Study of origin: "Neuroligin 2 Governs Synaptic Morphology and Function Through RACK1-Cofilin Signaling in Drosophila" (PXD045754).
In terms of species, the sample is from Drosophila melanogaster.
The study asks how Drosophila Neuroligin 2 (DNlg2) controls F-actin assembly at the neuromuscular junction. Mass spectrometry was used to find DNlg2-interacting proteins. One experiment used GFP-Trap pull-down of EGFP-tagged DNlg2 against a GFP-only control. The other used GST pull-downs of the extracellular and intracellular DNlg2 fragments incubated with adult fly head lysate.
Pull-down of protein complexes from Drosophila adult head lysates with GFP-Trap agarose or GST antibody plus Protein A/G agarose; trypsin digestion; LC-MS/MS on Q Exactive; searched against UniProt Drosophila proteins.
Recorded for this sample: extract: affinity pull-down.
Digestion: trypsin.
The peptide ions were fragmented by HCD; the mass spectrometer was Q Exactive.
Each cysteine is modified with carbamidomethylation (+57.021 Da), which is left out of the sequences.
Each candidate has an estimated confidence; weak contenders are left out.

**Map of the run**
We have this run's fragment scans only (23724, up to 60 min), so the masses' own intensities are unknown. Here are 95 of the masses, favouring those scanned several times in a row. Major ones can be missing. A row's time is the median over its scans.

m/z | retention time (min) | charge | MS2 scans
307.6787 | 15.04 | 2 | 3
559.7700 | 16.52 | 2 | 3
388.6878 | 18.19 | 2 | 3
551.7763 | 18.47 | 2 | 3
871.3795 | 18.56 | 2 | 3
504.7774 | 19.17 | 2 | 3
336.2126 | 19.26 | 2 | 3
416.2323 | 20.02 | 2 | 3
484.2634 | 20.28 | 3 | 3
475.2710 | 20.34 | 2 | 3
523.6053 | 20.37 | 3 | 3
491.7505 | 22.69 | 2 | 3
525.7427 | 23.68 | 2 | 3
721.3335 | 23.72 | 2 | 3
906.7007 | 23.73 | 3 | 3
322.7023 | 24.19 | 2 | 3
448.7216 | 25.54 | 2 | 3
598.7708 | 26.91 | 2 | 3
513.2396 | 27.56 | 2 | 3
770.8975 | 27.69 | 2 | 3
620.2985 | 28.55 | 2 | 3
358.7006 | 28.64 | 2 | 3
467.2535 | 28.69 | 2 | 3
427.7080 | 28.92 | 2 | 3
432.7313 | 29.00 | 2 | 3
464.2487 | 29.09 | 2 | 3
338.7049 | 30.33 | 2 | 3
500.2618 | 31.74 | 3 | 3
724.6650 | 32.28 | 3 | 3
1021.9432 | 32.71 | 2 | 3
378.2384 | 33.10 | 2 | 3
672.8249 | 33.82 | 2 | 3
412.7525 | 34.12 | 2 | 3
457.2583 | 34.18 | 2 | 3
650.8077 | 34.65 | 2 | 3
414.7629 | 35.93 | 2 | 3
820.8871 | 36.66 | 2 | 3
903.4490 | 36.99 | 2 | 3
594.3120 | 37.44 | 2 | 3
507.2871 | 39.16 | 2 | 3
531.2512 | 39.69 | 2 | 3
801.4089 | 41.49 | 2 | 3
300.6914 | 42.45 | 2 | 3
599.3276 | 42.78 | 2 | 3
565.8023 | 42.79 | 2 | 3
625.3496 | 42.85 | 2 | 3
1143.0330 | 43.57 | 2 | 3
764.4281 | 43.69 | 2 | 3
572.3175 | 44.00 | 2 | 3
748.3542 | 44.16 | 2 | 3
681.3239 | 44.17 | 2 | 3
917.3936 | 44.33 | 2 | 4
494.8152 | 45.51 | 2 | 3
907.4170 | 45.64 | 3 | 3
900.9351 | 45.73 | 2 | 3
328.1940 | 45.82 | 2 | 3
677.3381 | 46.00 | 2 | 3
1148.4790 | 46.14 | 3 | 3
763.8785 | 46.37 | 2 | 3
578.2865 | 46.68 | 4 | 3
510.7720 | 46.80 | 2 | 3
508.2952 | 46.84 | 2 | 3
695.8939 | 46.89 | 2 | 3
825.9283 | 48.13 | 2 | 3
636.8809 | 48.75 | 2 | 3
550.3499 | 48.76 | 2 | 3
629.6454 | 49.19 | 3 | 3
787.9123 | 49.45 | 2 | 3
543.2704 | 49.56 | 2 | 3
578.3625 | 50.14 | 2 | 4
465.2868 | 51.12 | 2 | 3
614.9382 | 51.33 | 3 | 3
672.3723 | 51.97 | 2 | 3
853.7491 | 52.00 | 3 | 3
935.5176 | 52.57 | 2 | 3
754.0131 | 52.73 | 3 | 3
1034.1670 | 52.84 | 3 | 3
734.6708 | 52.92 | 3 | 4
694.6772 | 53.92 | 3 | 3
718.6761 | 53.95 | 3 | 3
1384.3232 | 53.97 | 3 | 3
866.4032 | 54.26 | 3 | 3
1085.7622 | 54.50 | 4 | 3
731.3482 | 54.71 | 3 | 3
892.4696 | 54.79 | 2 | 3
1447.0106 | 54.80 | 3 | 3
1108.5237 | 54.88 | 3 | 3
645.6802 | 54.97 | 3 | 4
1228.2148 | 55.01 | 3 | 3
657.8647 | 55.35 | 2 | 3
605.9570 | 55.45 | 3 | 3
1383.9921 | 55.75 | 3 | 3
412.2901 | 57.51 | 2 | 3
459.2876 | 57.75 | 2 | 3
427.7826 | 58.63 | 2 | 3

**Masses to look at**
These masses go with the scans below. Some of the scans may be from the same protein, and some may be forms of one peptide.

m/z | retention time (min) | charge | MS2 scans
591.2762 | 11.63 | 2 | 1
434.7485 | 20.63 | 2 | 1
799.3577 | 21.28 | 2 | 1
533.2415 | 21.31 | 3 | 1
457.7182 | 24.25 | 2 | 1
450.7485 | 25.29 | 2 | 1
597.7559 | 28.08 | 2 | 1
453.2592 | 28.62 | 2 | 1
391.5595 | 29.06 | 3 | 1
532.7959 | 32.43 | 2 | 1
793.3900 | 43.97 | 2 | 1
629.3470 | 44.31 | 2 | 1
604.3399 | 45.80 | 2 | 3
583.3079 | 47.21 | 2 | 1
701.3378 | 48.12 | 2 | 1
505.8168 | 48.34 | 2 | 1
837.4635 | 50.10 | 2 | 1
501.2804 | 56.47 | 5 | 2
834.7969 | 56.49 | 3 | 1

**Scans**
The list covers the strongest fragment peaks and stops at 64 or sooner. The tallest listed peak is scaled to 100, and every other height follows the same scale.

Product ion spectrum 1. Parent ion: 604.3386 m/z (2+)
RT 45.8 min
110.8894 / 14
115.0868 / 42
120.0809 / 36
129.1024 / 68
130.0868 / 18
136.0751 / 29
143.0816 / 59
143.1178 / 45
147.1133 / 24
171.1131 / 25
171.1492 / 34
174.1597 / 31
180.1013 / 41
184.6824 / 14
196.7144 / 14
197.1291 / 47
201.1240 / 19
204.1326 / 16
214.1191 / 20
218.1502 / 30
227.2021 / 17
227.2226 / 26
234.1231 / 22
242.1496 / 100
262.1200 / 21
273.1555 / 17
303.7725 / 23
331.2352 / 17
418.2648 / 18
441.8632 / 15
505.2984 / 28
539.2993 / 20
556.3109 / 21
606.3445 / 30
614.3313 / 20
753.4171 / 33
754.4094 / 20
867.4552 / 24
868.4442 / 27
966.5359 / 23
Best hit: AAVVNFTSSLAK
Est. probability: 0.99
Peak identities: 115.0868 (a2), 120.0809 (imm. F), 129.1024 (y1-H2O), 130.0868 (y1-NH3), 143.0816 (b2), 143.1178 (int. AV-CO), 147.1133 (y1), 171.1131 (int. AV), 201.1240 (y2-NH3), 214.1191 (int. VN), 218.1502 (y2), 234.1231 (int. NF-CO), 242.1496 (b3), 262.1200 (int. NF), 331.2352 (y3), 418.2648 (y4), 505.2984 (y5), 606.3445 (y6), 753.4171 (y7), 867.4552 (y8), 966.5359 (y9)

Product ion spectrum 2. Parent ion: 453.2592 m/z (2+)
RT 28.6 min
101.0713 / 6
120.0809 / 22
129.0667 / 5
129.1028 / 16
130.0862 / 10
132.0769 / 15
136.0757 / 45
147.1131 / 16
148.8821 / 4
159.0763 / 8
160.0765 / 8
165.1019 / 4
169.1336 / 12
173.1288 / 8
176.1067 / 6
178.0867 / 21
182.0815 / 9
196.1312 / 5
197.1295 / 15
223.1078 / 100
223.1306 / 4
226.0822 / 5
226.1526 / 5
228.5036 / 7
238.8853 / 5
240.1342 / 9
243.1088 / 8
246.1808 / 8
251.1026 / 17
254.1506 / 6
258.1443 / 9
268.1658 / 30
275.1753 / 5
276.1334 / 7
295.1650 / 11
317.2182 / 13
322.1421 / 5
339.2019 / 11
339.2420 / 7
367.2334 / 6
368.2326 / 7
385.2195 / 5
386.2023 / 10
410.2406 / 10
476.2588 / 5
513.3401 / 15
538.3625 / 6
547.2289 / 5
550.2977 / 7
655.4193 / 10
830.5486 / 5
Best hit: SYAAPVAVK
Est. probability: 0.99
Peak identities: 129.1028 (y1-H2O), 130.0862 (y1-NH3), 136.0757 (imm. Y), 147.1131 (y1), 169.1336 (int. PV-CO), 197.1295 (int. PV), 223.1078 (a2), 240.1342 (int. AAP), 246.1808 (y2), 251.1026 (b2), 268.1658 (int. APV), 317.2182 (y3), 322.1421 (b3), 339.2019 (int. AAPV), 367.2334 (int. PVAV), 513.3401 (y5), 655.4193 (y7)

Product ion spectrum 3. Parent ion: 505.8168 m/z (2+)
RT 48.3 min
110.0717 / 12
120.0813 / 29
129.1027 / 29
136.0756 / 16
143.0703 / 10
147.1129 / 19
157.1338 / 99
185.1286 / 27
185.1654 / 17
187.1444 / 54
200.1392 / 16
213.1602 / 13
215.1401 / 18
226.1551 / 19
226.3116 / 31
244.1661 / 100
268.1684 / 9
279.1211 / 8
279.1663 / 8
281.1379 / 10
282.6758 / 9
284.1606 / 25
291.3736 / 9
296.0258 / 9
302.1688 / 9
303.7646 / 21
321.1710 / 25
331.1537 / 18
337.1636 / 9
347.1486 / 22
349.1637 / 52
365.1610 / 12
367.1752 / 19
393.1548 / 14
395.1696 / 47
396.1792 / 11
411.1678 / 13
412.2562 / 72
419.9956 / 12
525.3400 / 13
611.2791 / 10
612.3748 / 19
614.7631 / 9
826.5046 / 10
Best hit: AITLSIPAPK
Est. probability: 0.99
Peak identities: 129.1027 (y1-H2O), 147.1129 (y1), 157.1338 (a2), 185.1286 (b2), 226.1551 (y2-H2O), 244.1661 (y2), 268.1684 (b3-H2O), 284.1606 (int. TLS-H2O), 302.1688 (int. TLS), 412.2562 (y4), 525.3400 (y5), 612.3748 (y6), 826.5046 (y8)

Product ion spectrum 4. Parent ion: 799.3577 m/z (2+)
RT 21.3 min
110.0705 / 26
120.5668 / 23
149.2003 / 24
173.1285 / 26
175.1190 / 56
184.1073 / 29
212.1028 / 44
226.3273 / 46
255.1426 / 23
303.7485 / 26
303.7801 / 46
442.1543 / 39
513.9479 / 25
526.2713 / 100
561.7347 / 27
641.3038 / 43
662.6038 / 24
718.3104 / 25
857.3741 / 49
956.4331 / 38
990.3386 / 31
Best hit: VTPNDDVTDDHVDR
Est. probability: 0.90
Peak identities: 110.0705 (imm. H), 173.1285 (a2), 175.1190 (y1), 184.1073 (int. PN-CO), 212.1028 (int. PN), 442.1543 (int. PNDD), 526.2713 (y4), 641.3038 (y5), 857.3741 (y7), 956.4331 (y8)

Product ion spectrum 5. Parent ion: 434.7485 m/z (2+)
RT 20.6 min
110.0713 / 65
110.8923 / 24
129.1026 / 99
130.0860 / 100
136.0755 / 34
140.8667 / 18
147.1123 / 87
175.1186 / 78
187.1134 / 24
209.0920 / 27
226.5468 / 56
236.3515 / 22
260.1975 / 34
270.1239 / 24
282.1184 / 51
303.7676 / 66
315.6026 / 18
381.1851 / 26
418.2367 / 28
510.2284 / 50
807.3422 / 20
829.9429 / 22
Best hit: SGHVEVIK
Est. probability: 0.90
Peak identities: 110.0713 (imm. H), 129.1026 (y1-H2O), 130.0860 (y1-NH3), 147.1123 (y1), 260.1975 (y2), 282.1184 (b3), 381.1851 (b4), 510.2284 (b5)

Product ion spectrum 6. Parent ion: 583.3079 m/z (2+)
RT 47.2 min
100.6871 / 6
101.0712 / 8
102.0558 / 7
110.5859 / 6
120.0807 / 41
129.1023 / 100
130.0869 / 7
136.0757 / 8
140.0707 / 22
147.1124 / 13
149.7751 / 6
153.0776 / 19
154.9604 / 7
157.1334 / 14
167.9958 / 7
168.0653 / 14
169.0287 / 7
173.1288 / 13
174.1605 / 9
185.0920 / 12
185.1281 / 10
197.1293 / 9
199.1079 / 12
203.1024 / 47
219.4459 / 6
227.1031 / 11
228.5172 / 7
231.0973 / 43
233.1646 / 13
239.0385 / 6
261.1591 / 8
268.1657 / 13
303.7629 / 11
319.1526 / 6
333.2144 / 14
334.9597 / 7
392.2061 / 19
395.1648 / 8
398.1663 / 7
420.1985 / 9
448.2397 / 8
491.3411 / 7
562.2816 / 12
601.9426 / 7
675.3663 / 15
Best hit: TEFLLNDSVK
Est. probability: 0.99
Peak identities: 102.0558 (imm. E), 120.0807 (imm. F), 129.1023 (y1-H2O), 130.0869 (y1-NH3), 147.1124 (y1), 203.1024 (a2), 231.0973 (b2), 333.2144 (y3), 448.2397 (y4), 562.2816 (y5), 675.3663 (y6)

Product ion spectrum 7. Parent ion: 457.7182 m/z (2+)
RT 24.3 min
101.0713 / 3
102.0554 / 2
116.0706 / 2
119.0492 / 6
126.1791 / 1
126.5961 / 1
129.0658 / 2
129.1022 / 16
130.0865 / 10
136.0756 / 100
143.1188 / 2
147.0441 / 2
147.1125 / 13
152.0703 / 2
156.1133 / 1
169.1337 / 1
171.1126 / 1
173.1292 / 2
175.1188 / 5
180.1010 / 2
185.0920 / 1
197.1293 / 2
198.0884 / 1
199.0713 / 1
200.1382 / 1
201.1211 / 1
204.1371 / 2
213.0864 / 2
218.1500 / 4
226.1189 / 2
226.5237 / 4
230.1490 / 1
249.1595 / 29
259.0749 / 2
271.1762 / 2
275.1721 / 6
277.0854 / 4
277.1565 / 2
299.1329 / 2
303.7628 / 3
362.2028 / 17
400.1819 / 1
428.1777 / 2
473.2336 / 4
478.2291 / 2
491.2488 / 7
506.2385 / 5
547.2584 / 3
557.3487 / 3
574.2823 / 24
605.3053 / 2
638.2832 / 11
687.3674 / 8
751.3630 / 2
Best hit: YIM[Oxidation]ESGAK
Est. probability: 0.99
Peak identities: 101.0713 (int. GA-CO), 102.0554 (imm. E), 129.0658 (int. GA), 129.1022 (y1-H2O), 130.0865 (y1-NH3), 136.0756 (imm. Y), 147.1125 (y1), 200.1382 (y2-H2O), 201.1211 (y2-NH3), 218.1500 (y2), 249.1595 (a2), 259.0749 (int. M[Oxidation]E-H2O), 275.1721 (y3), 277.0854 (int. M[Oxidation]E), 277.1565 (b2), 362.2028 (y4), 473.2336 (y5-H2O), 491.2488 (y5), 574.2823 (y6-CH4SO), 638.2832 (y6), 687.3674 (y7-CH4SO), 751.3630 (y7)

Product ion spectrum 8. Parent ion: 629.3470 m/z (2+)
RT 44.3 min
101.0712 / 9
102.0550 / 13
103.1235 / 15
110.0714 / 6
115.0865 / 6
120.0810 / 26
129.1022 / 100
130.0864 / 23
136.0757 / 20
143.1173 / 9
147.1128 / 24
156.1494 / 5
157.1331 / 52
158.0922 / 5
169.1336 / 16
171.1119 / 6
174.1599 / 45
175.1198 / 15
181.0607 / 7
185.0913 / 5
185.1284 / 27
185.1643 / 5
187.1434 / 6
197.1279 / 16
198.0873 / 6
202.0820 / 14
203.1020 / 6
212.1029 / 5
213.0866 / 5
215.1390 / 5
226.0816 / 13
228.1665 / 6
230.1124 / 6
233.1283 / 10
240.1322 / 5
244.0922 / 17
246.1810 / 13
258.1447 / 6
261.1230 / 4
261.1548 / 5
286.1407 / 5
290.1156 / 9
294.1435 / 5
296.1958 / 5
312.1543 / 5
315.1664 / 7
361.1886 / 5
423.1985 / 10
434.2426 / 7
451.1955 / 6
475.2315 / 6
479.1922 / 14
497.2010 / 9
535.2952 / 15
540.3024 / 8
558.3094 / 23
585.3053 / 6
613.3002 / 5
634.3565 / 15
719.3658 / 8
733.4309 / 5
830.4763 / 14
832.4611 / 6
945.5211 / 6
Best hit: ALENPVVTGMVK
Est. probability: 0.99
Peak identities: 102.0550 (imm. E), 129.1022 (y1-H2O), 130.0864 (y1-NH3), 147.1128 (y1), 157.1331 (a2), 185.1284 (b2), 240.1322 (int. VTG-H2O), 246.1810 (y2), 258.1447 (int. VTG), 290.1156 (int. TGM), 296.1958 (int. PVV), 434.2426 (y4), 535.2952 (y5), 585.3053 (int. PVVTGM), 634.3565 (y6), 733.4309 (y7), 830.4763 (y8)

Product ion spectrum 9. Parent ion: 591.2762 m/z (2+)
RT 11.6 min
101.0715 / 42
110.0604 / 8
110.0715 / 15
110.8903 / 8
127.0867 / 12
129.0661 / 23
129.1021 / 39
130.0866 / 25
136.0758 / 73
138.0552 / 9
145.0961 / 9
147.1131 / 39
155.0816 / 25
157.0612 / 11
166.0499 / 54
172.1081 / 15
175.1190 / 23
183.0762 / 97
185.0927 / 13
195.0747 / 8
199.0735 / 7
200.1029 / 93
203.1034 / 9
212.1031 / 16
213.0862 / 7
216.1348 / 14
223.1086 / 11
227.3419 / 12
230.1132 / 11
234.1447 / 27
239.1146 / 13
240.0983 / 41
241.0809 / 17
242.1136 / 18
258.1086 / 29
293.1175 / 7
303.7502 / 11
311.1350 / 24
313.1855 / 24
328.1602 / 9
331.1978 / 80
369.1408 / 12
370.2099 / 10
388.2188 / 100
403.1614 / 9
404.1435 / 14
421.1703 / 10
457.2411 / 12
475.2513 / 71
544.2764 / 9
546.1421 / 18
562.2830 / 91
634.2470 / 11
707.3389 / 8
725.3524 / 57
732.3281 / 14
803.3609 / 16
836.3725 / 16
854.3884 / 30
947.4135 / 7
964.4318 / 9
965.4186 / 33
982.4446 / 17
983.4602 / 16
Best hit: AQQEYSSGPSK
Est. probability: 0.99
Peak identities: 101.0715 (imm. Q), 127.0867 (int. GP-CO), 129.1021 (y1-H2O), 130.0866 (y1-NH3), 136.0758 (imm. Y), 147.1131 (y1), 155.0816 (int. GP), 172.1081 (a2), 183.0762 (b2-NH3), 185.0927 (int. PS), 200.1029 (b2), 216.1348 (y2-H2O), 230.1132 (int. QE-CO), 234.1447 (y2), 240.0983 (int. QE-H2O), 242.1136 (int. SGP), 258.1086 (int. QE), 311.1350 (b3-NH3), 313.1855 (y3-H2O), 328.1602 (b3), 331.1978 (y3), 370.2099 (y4-H2O), 388.2188 (y4), 403.1614 (int. QEY-H2O), 421.1703 (int. QEY), 457.2411 (y5-H2O), 475.2513 (y5), 544.2764 (y6-H2O), 562.2830 (y6), 707.3389 (y7-H2O), 725.3524 (y7), 836.3725 (y8-H2O), 854.3884 (y8), 964.4318 (y9-H2O), 965.4186 (y9-NH3), 982.4446 (y9)

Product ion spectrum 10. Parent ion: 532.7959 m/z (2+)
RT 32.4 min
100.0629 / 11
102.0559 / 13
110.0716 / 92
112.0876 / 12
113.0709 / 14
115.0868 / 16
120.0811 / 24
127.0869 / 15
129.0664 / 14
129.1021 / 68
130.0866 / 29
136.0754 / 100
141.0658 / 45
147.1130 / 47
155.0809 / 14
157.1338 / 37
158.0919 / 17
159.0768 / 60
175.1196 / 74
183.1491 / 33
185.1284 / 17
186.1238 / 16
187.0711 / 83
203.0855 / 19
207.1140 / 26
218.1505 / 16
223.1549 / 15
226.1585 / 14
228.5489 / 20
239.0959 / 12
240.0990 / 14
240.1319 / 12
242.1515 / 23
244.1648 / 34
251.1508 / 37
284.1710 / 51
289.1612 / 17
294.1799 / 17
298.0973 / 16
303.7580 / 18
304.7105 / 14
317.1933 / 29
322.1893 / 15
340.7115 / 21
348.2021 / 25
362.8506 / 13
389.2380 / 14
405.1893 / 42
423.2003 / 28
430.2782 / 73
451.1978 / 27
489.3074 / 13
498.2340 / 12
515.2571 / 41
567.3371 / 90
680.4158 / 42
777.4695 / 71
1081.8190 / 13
Best hit: GETPLHLAAR
Est. probability: 0.99
Peak identities: 102.0559 (imm. E), 110.0716 (imm. H), 112.0876 (imm. R-NH3), 158.0919 (y1-NH3), 159.0768 (a2), 175.1196 (y1), 187.0711 (b2), 284.1710 (y5++), 317.1933 (y3), 322.1893 (int. HLA), 340.7115 (y6++), 348.2021 (int. PLH), 389.2380 (y7++), 430.2782 (y4), 567.3371 (y5), 680.4158 (y6), 777.4695 (y7)

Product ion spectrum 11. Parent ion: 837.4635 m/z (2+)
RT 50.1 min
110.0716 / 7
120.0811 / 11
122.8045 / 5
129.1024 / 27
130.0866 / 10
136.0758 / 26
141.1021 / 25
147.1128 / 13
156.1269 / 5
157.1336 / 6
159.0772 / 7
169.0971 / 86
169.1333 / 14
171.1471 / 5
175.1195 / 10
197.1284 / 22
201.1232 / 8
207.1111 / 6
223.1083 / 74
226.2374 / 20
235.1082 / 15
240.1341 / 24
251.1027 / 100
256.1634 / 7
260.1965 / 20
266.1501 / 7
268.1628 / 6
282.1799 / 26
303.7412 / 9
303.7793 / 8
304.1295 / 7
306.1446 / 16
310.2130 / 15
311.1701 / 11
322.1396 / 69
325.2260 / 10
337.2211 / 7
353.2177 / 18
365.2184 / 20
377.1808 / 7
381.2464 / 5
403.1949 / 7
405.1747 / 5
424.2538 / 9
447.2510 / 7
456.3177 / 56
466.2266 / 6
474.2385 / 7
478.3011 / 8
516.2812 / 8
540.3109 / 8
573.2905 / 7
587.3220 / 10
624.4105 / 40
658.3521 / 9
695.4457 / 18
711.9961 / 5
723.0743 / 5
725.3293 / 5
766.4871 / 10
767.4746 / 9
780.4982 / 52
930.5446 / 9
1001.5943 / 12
Best hit: SYAAPAIAYAAPAPVIK
Est. probability: 0.99
Peak identities: 129.1024 (y1-H2O), 130.0866 (y1-NH3), 136.0758 (imm. Y), 141.1021 (int. AP-CO), 147.1128 (y1), 169.0971 (int. AP), 169.1333 (int. PV-CO), 197.1284 (int. PV), 207.1111 (int. YA-CO), 223.1083 (a2), 235.1082 (int. YA), 240.1341 (int. AAP), 251.1027 (b2), 256.1634 (int. AIA), 260.1965 (y2), 266.1501 (int. PAP), 282.1799 (int. PAI), 304.1295 (b3-H2O), 306.1446 (int. YAA), 310.2130 (int. PVI), 311.1701 (int. AAPA), 322.1396 (b3), 353.2177 (int. APAI), 365.2184 (int. PAPV), 377.1808 (int. AYAA), 381.2464 (int. APVI), 403.1949 (int. YAAP), 456.3177 (y4), 478.3011 (int. PAPVI), 516.2812 (int. PAIAY), 587.3220 (int. PAIAYA), 624.4105 (y6), 695.4457 (y7), 766.4871 (y8)

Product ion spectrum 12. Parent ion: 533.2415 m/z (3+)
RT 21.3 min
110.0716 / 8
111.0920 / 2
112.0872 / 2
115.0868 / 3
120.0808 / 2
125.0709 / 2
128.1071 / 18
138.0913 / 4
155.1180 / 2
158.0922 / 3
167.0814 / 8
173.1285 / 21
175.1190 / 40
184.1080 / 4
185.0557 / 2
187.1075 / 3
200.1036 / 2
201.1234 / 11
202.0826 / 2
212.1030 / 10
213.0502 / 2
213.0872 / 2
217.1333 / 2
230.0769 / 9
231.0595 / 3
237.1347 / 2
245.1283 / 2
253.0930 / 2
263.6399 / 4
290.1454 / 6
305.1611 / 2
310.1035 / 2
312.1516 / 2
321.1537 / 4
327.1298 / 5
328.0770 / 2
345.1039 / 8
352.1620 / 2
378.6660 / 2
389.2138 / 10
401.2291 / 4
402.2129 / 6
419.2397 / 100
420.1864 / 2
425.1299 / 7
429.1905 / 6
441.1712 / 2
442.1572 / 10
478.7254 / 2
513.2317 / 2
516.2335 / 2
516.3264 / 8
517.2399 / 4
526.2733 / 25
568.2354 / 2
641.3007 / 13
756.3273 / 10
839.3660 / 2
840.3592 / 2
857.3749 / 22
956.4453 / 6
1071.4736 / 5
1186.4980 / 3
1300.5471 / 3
Same neutral mass as scan 4, at another charge and at about the same time. Shared peaks include that scan's y1, y4, y5, y7 and y8.
Best hit: VTPNDDVTDDHVDR
Est. probability: 0.99
Peak identities: 110.0716 (imm. H), 112.0872 (imm. R-NH3), 158.0922 (y1-NH3), 173.1285 (a2), 175.1190 (y1), 184.1080 (int. PN-CO), 201.1234 (b2), 202.0826 (int. ND-CO), 212.1030 (int. PN), 230.0769 (int. ND), 231.0595 (int. DD), 237.1347 (int. HV), 253.0930 (int. DH), 263.6399 (y4++), 290.1454 (y2), 312.1516 (y5-H2O++), 321.1537 (y5++), 327.1298 (int. PND), 345.1039 (int. NDD), 352.1620 (int. DHV), 378.6660 (y6++), 389.2138 (y3), 420.1864 (y7-H2O++), 429.1905 (y7++), 442.1572 (int. PNDD), 478.7254 (y8++), 526.2733 (y4), 641.3007 (y5), 756.3273 (y6), 839.3660 (y7-H2O), 857.3749 (y7), 956.4453 (y8), 1071.4736 (y9), 1186.4980 (y10), 1300.5471 (y11)

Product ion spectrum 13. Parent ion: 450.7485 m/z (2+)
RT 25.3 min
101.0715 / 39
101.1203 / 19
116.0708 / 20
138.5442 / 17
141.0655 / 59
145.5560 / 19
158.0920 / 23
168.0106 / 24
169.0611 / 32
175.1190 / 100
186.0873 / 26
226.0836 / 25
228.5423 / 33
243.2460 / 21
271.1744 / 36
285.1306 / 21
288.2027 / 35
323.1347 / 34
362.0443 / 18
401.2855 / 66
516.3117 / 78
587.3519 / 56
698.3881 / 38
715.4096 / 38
Best hit: ANQADIIR
Est. probability: 0.99
Peak identities: 101.0715 (imm. Q), 158.0920 (a2), 169.0611 (b2-NH3), 175.1190 (y1), 186.0873 (b2), 271.1744 (y2-NH3), 288.2027 (y2), 401.2855 (y3), 516.3117 (y4), 587.3519 (y5), 698.3881 (y6-NH3), 715.4096 (y6)

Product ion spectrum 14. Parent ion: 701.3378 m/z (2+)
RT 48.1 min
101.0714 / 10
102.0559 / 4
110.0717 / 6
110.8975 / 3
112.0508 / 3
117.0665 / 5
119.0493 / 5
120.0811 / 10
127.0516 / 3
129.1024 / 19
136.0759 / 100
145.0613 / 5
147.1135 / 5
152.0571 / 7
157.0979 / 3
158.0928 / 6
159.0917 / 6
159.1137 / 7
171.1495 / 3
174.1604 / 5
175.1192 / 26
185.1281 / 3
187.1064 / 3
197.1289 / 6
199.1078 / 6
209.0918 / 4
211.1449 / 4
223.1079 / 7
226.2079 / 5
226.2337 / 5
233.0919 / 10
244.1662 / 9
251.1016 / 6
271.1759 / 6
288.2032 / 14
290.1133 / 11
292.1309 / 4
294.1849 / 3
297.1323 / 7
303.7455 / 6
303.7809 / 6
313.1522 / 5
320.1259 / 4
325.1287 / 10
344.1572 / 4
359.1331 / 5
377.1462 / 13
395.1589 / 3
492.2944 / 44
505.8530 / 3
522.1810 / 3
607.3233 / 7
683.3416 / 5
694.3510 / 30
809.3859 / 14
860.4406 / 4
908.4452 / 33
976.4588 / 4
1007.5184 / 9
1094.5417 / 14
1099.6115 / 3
Best hit: GSYSVVDSDGFIR
Est. probability: 0.99
Peak identities: 117.0665 (a2), 120.0811 (imm. F), 127.0516 (b2-H2O), 136.0759 (imm. Y), 145.0613 (b2), 158.0928 (y1-NH3), 159.1137 (int. SV-CO), 175.1192 (y1), 187.1064 (int. SV), 223.1079 (int. SY-CO), 233.0919 (int. SY-H2O), 251.1016 (int. SY), 271.1759 (y2-NH3), 288.2032 (y2), 290.1133 (b3-H2O), 320.1259 (int. DGF), 377.1462 (b4-H2O), 395.1589 (b4), 492.2944 (y4), 607.3233 (y5), 694.3510 (y6), 809.3859 (y7), 908.4452 (y8), 1007.5184 (y9), 1094.5417 (y10)

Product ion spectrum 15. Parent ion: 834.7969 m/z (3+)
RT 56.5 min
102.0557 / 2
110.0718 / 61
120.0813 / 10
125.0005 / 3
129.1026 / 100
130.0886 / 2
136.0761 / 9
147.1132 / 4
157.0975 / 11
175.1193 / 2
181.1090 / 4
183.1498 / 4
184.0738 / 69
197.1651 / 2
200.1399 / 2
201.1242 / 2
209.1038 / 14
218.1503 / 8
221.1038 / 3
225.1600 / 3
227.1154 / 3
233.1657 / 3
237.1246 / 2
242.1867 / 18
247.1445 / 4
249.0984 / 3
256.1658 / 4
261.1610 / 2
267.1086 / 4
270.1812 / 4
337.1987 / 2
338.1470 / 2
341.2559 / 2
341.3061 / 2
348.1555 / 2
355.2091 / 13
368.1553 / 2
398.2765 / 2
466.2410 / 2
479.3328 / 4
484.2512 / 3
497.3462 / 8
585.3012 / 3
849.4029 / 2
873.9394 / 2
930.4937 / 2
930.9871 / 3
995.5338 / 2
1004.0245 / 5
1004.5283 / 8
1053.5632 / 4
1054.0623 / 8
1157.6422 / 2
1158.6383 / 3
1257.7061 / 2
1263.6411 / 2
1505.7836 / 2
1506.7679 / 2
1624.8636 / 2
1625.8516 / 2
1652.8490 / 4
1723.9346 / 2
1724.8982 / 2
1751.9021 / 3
Best hit: GVLKVFLENVIRDAVTYTEHAK
Est. probability: 0.90
Peak identities: 102.0557 (imm. E), 110.0718 (imm. H), 120.0813 (imm. F), 129.1026 (a2), 130.0886 (y1-NH3), 136.0761 (imm. Y), 147.1132 (y1), 157.0975 (b2), 181.1090 (int. HA-CO), 200.1399 (y2-H2O), 201.1242 (y2-NH3), 209.1038 (int. HA), 218.1503 (y2), 233.1657 (int. FL-CO), 242.1867 (a3), 247.1445 (int. VF), 249.0984 (int. EH-H2O), 261.1610 (int. FL), 267.1086 (int. EH), 270.1812 (b3), 337.1987 (y3-H2O), 338.1470 (int. EHA), 341.2559 (int. VLK), 355.2091 (y3), 368.1553 (int. TEH), 398.2765 (b4), 466.2410 (y4-H2O), 479.3328 (b5-H2O), 484.2512 (y4), 497.3462 (b5), 585.3012 (y5), 849.4029 (y7)

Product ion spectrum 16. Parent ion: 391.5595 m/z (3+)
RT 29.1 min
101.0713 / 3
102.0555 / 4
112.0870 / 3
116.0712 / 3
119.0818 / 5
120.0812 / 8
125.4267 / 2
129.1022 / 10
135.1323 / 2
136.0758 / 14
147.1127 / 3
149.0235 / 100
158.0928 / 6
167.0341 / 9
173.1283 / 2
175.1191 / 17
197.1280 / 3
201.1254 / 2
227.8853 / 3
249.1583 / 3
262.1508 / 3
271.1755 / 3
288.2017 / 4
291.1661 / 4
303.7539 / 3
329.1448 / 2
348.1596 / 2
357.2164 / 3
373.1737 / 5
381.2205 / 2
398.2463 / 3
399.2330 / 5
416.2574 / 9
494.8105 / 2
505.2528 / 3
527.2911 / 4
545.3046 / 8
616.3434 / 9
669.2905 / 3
Best hit: IKDTVAEQIR
Est. probability: 0.99
Peak identities: 101.0713 (imm. Q), 102.0555 (imm. E), 112.0870 (imm. R-NH3), 158.0928 (y1-NH3), 175.1191 (y1), 271.1755 (y2-NH3), 288.2017 (y2), 329.1448 (int. AEQ), 357.2164 (b3), 399.2330 (y3-NH3), 416.2574 (y3), 527.2911 (y4-H2O), 545.3046 (y4), 616.3434 (y5)

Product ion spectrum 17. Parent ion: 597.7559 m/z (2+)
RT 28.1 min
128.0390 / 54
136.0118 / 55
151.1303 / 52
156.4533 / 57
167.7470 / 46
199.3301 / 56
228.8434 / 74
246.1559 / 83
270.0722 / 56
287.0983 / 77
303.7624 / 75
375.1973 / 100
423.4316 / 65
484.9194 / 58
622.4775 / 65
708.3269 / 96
Best hit: GNDAEAFDEAR
Est. probability: 0.90
Peak identities: 246.1559 (y2), 270.0722 (b3-NH3), 287.0983 (b3), 375.1973 (y3), 708.3269 (y6)

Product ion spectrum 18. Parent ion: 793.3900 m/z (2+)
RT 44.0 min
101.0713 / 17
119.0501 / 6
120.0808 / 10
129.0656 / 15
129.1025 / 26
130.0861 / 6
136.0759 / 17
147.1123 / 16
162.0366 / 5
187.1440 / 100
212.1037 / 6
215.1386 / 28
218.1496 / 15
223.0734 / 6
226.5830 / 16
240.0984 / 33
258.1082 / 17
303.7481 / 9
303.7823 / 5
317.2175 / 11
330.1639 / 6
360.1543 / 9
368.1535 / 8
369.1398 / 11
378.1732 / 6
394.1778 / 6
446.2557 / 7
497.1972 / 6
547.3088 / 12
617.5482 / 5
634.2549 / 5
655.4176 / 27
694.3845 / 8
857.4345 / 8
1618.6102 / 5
Best hit: TLEQQEYFTEVAK
Est. probability: 0.99
Peak identities: 101.0713 (imm. Q), 120.0808 (imm. F), 129.1025 (y1-H2O), 130.0861 (y1-NH3), 136.0759 (imm. Y), 147.1123 (y1), 187.1440 (a2), 215.1386 (b2), 218.1496 (y2), 240.0984 (int. EQ-H2O), 258.1082 (int. EQ), 317.2175 (y3), 330.1639 (int. TEV), 446.2557 (y4), 547.3088 (y5), 694.3845 (y6), 857.4345 (y7)

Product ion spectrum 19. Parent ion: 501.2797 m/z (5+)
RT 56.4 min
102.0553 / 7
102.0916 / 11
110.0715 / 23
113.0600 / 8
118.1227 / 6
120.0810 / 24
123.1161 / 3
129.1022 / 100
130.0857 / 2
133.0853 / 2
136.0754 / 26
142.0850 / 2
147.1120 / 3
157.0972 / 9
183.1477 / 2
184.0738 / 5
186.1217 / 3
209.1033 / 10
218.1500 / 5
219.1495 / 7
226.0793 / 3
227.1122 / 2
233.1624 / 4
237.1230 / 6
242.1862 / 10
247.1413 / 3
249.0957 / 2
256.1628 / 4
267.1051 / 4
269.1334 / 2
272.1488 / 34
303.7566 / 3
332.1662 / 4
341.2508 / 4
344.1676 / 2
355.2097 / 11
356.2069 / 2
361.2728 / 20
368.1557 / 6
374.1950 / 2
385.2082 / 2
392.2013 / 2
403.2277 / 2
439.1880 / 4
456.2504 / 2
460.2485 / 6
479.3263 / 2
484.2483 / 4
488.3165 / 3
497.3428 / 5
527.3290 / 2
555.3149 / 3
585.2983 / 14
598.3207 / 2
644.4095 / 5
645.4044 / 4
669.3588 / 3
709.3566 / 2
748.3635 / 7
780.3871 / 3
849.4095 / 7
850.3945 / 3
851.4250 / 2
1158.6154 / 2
Same neutral mass as scan 15, in a different charge state and at about the same time. Recurring here: scan 15's b2, b5, y1, y2, y3, y4, y5 and y7.
Best hit: GVLKVFLENVIRDAVTYTEHAK
Est. probability: 0.90
Peak identities: 102.0553 (imm. E), 110.0715 (imm. H), 120.0810 (imm. F), 129.1022 (a2), 130.0857 (y1-NH3), 136.0754 (imm. Y), 147.1120 (y1), 157.0972 (b2), 209.1033 (int. HA), 218.1500 (y2), 242.1862 (a3), 355.2097 (y3), 368.1557 (int. TEH), 479.3263 (b5-H2O), 484.2483 (y4), 497.3428 (b5), 585.2983 (y5), 644.4095 (b6), 669.3588 (y17+++), 748.3635 (y6), 849.4095 (y7)

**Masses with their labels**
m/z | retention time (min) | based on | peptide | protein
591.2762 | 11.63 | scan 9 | AQQEYSSGPSK | Cpr66D
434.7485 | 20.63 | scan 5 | SGHVEVIK | Ank
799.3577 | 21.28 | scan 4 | VTPNDDVTDDHVDR | rdgA
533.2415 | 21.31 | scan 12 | VTPNDDVTDDHVDR | rdgA
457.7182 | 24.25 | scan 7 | YIM[Oxidation]ESGAK | RpS3
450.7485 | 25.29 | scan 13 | ANQADIIR | Ank
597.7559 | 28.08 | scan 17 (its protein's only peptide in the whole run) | GNDAEAFDEAR | Calx (rests on one peptide)
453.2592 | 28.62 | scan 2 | SYAAPVAVK | Cuticle protein 16.5-like (Q9W287)
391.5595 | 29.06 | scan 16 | IKDTVAEQIR | Cpr66D
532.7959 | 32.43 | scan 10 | GETPLHLAAR | Ank
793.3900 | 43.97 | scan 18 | TLEQQEYFTEVAK | Ank
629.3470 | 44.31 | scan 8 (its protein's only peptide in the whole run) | ALENPVVTGMVK | CG9705 (rests on one peptide)
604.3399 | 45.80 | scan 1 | AAVVNFTSSLAK | Adh
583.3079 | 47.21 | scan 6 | TEFLLNDSVK | Ank
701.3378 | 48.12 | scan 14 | GSYSVVDSDGFIR | Cpr66D
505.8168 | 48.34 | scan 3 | AITLSIPAPK | Ank
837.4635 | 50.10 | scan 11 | SYAAPAIAYAAPAPVIK | Cuticle protein 16.5-like (Q9W287)
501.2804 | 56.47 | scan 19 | GVLKVFLENVIRDAVTYTEHAK | His4
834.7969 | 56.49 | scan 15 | GVLKVFLENVIRDAVTYTEHAK | His4

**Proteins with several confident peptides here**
- Scans 2 and 11: 2 peptides of Cuticle protein 16.5-like (CG13504, Q9W287). These scans cover residues 113-121 and 145-161 of its 217 residues.
- Scans 3, 5, 6, 10, 13 and 18: 6 peptides of Ankyrin (Ank, Q24241). These scans cover residues 310-317, 465-482, 1154-1163, 1283-1295 and 1475-1484 of its 1549 residues.
- Scans 9, 14 and 16: 3 peptides of Cuticular protein 66D (Cpr66D, Q9VSN3). These scans cover residues 72-81, 186-198 and 242-252 of its 270 residues.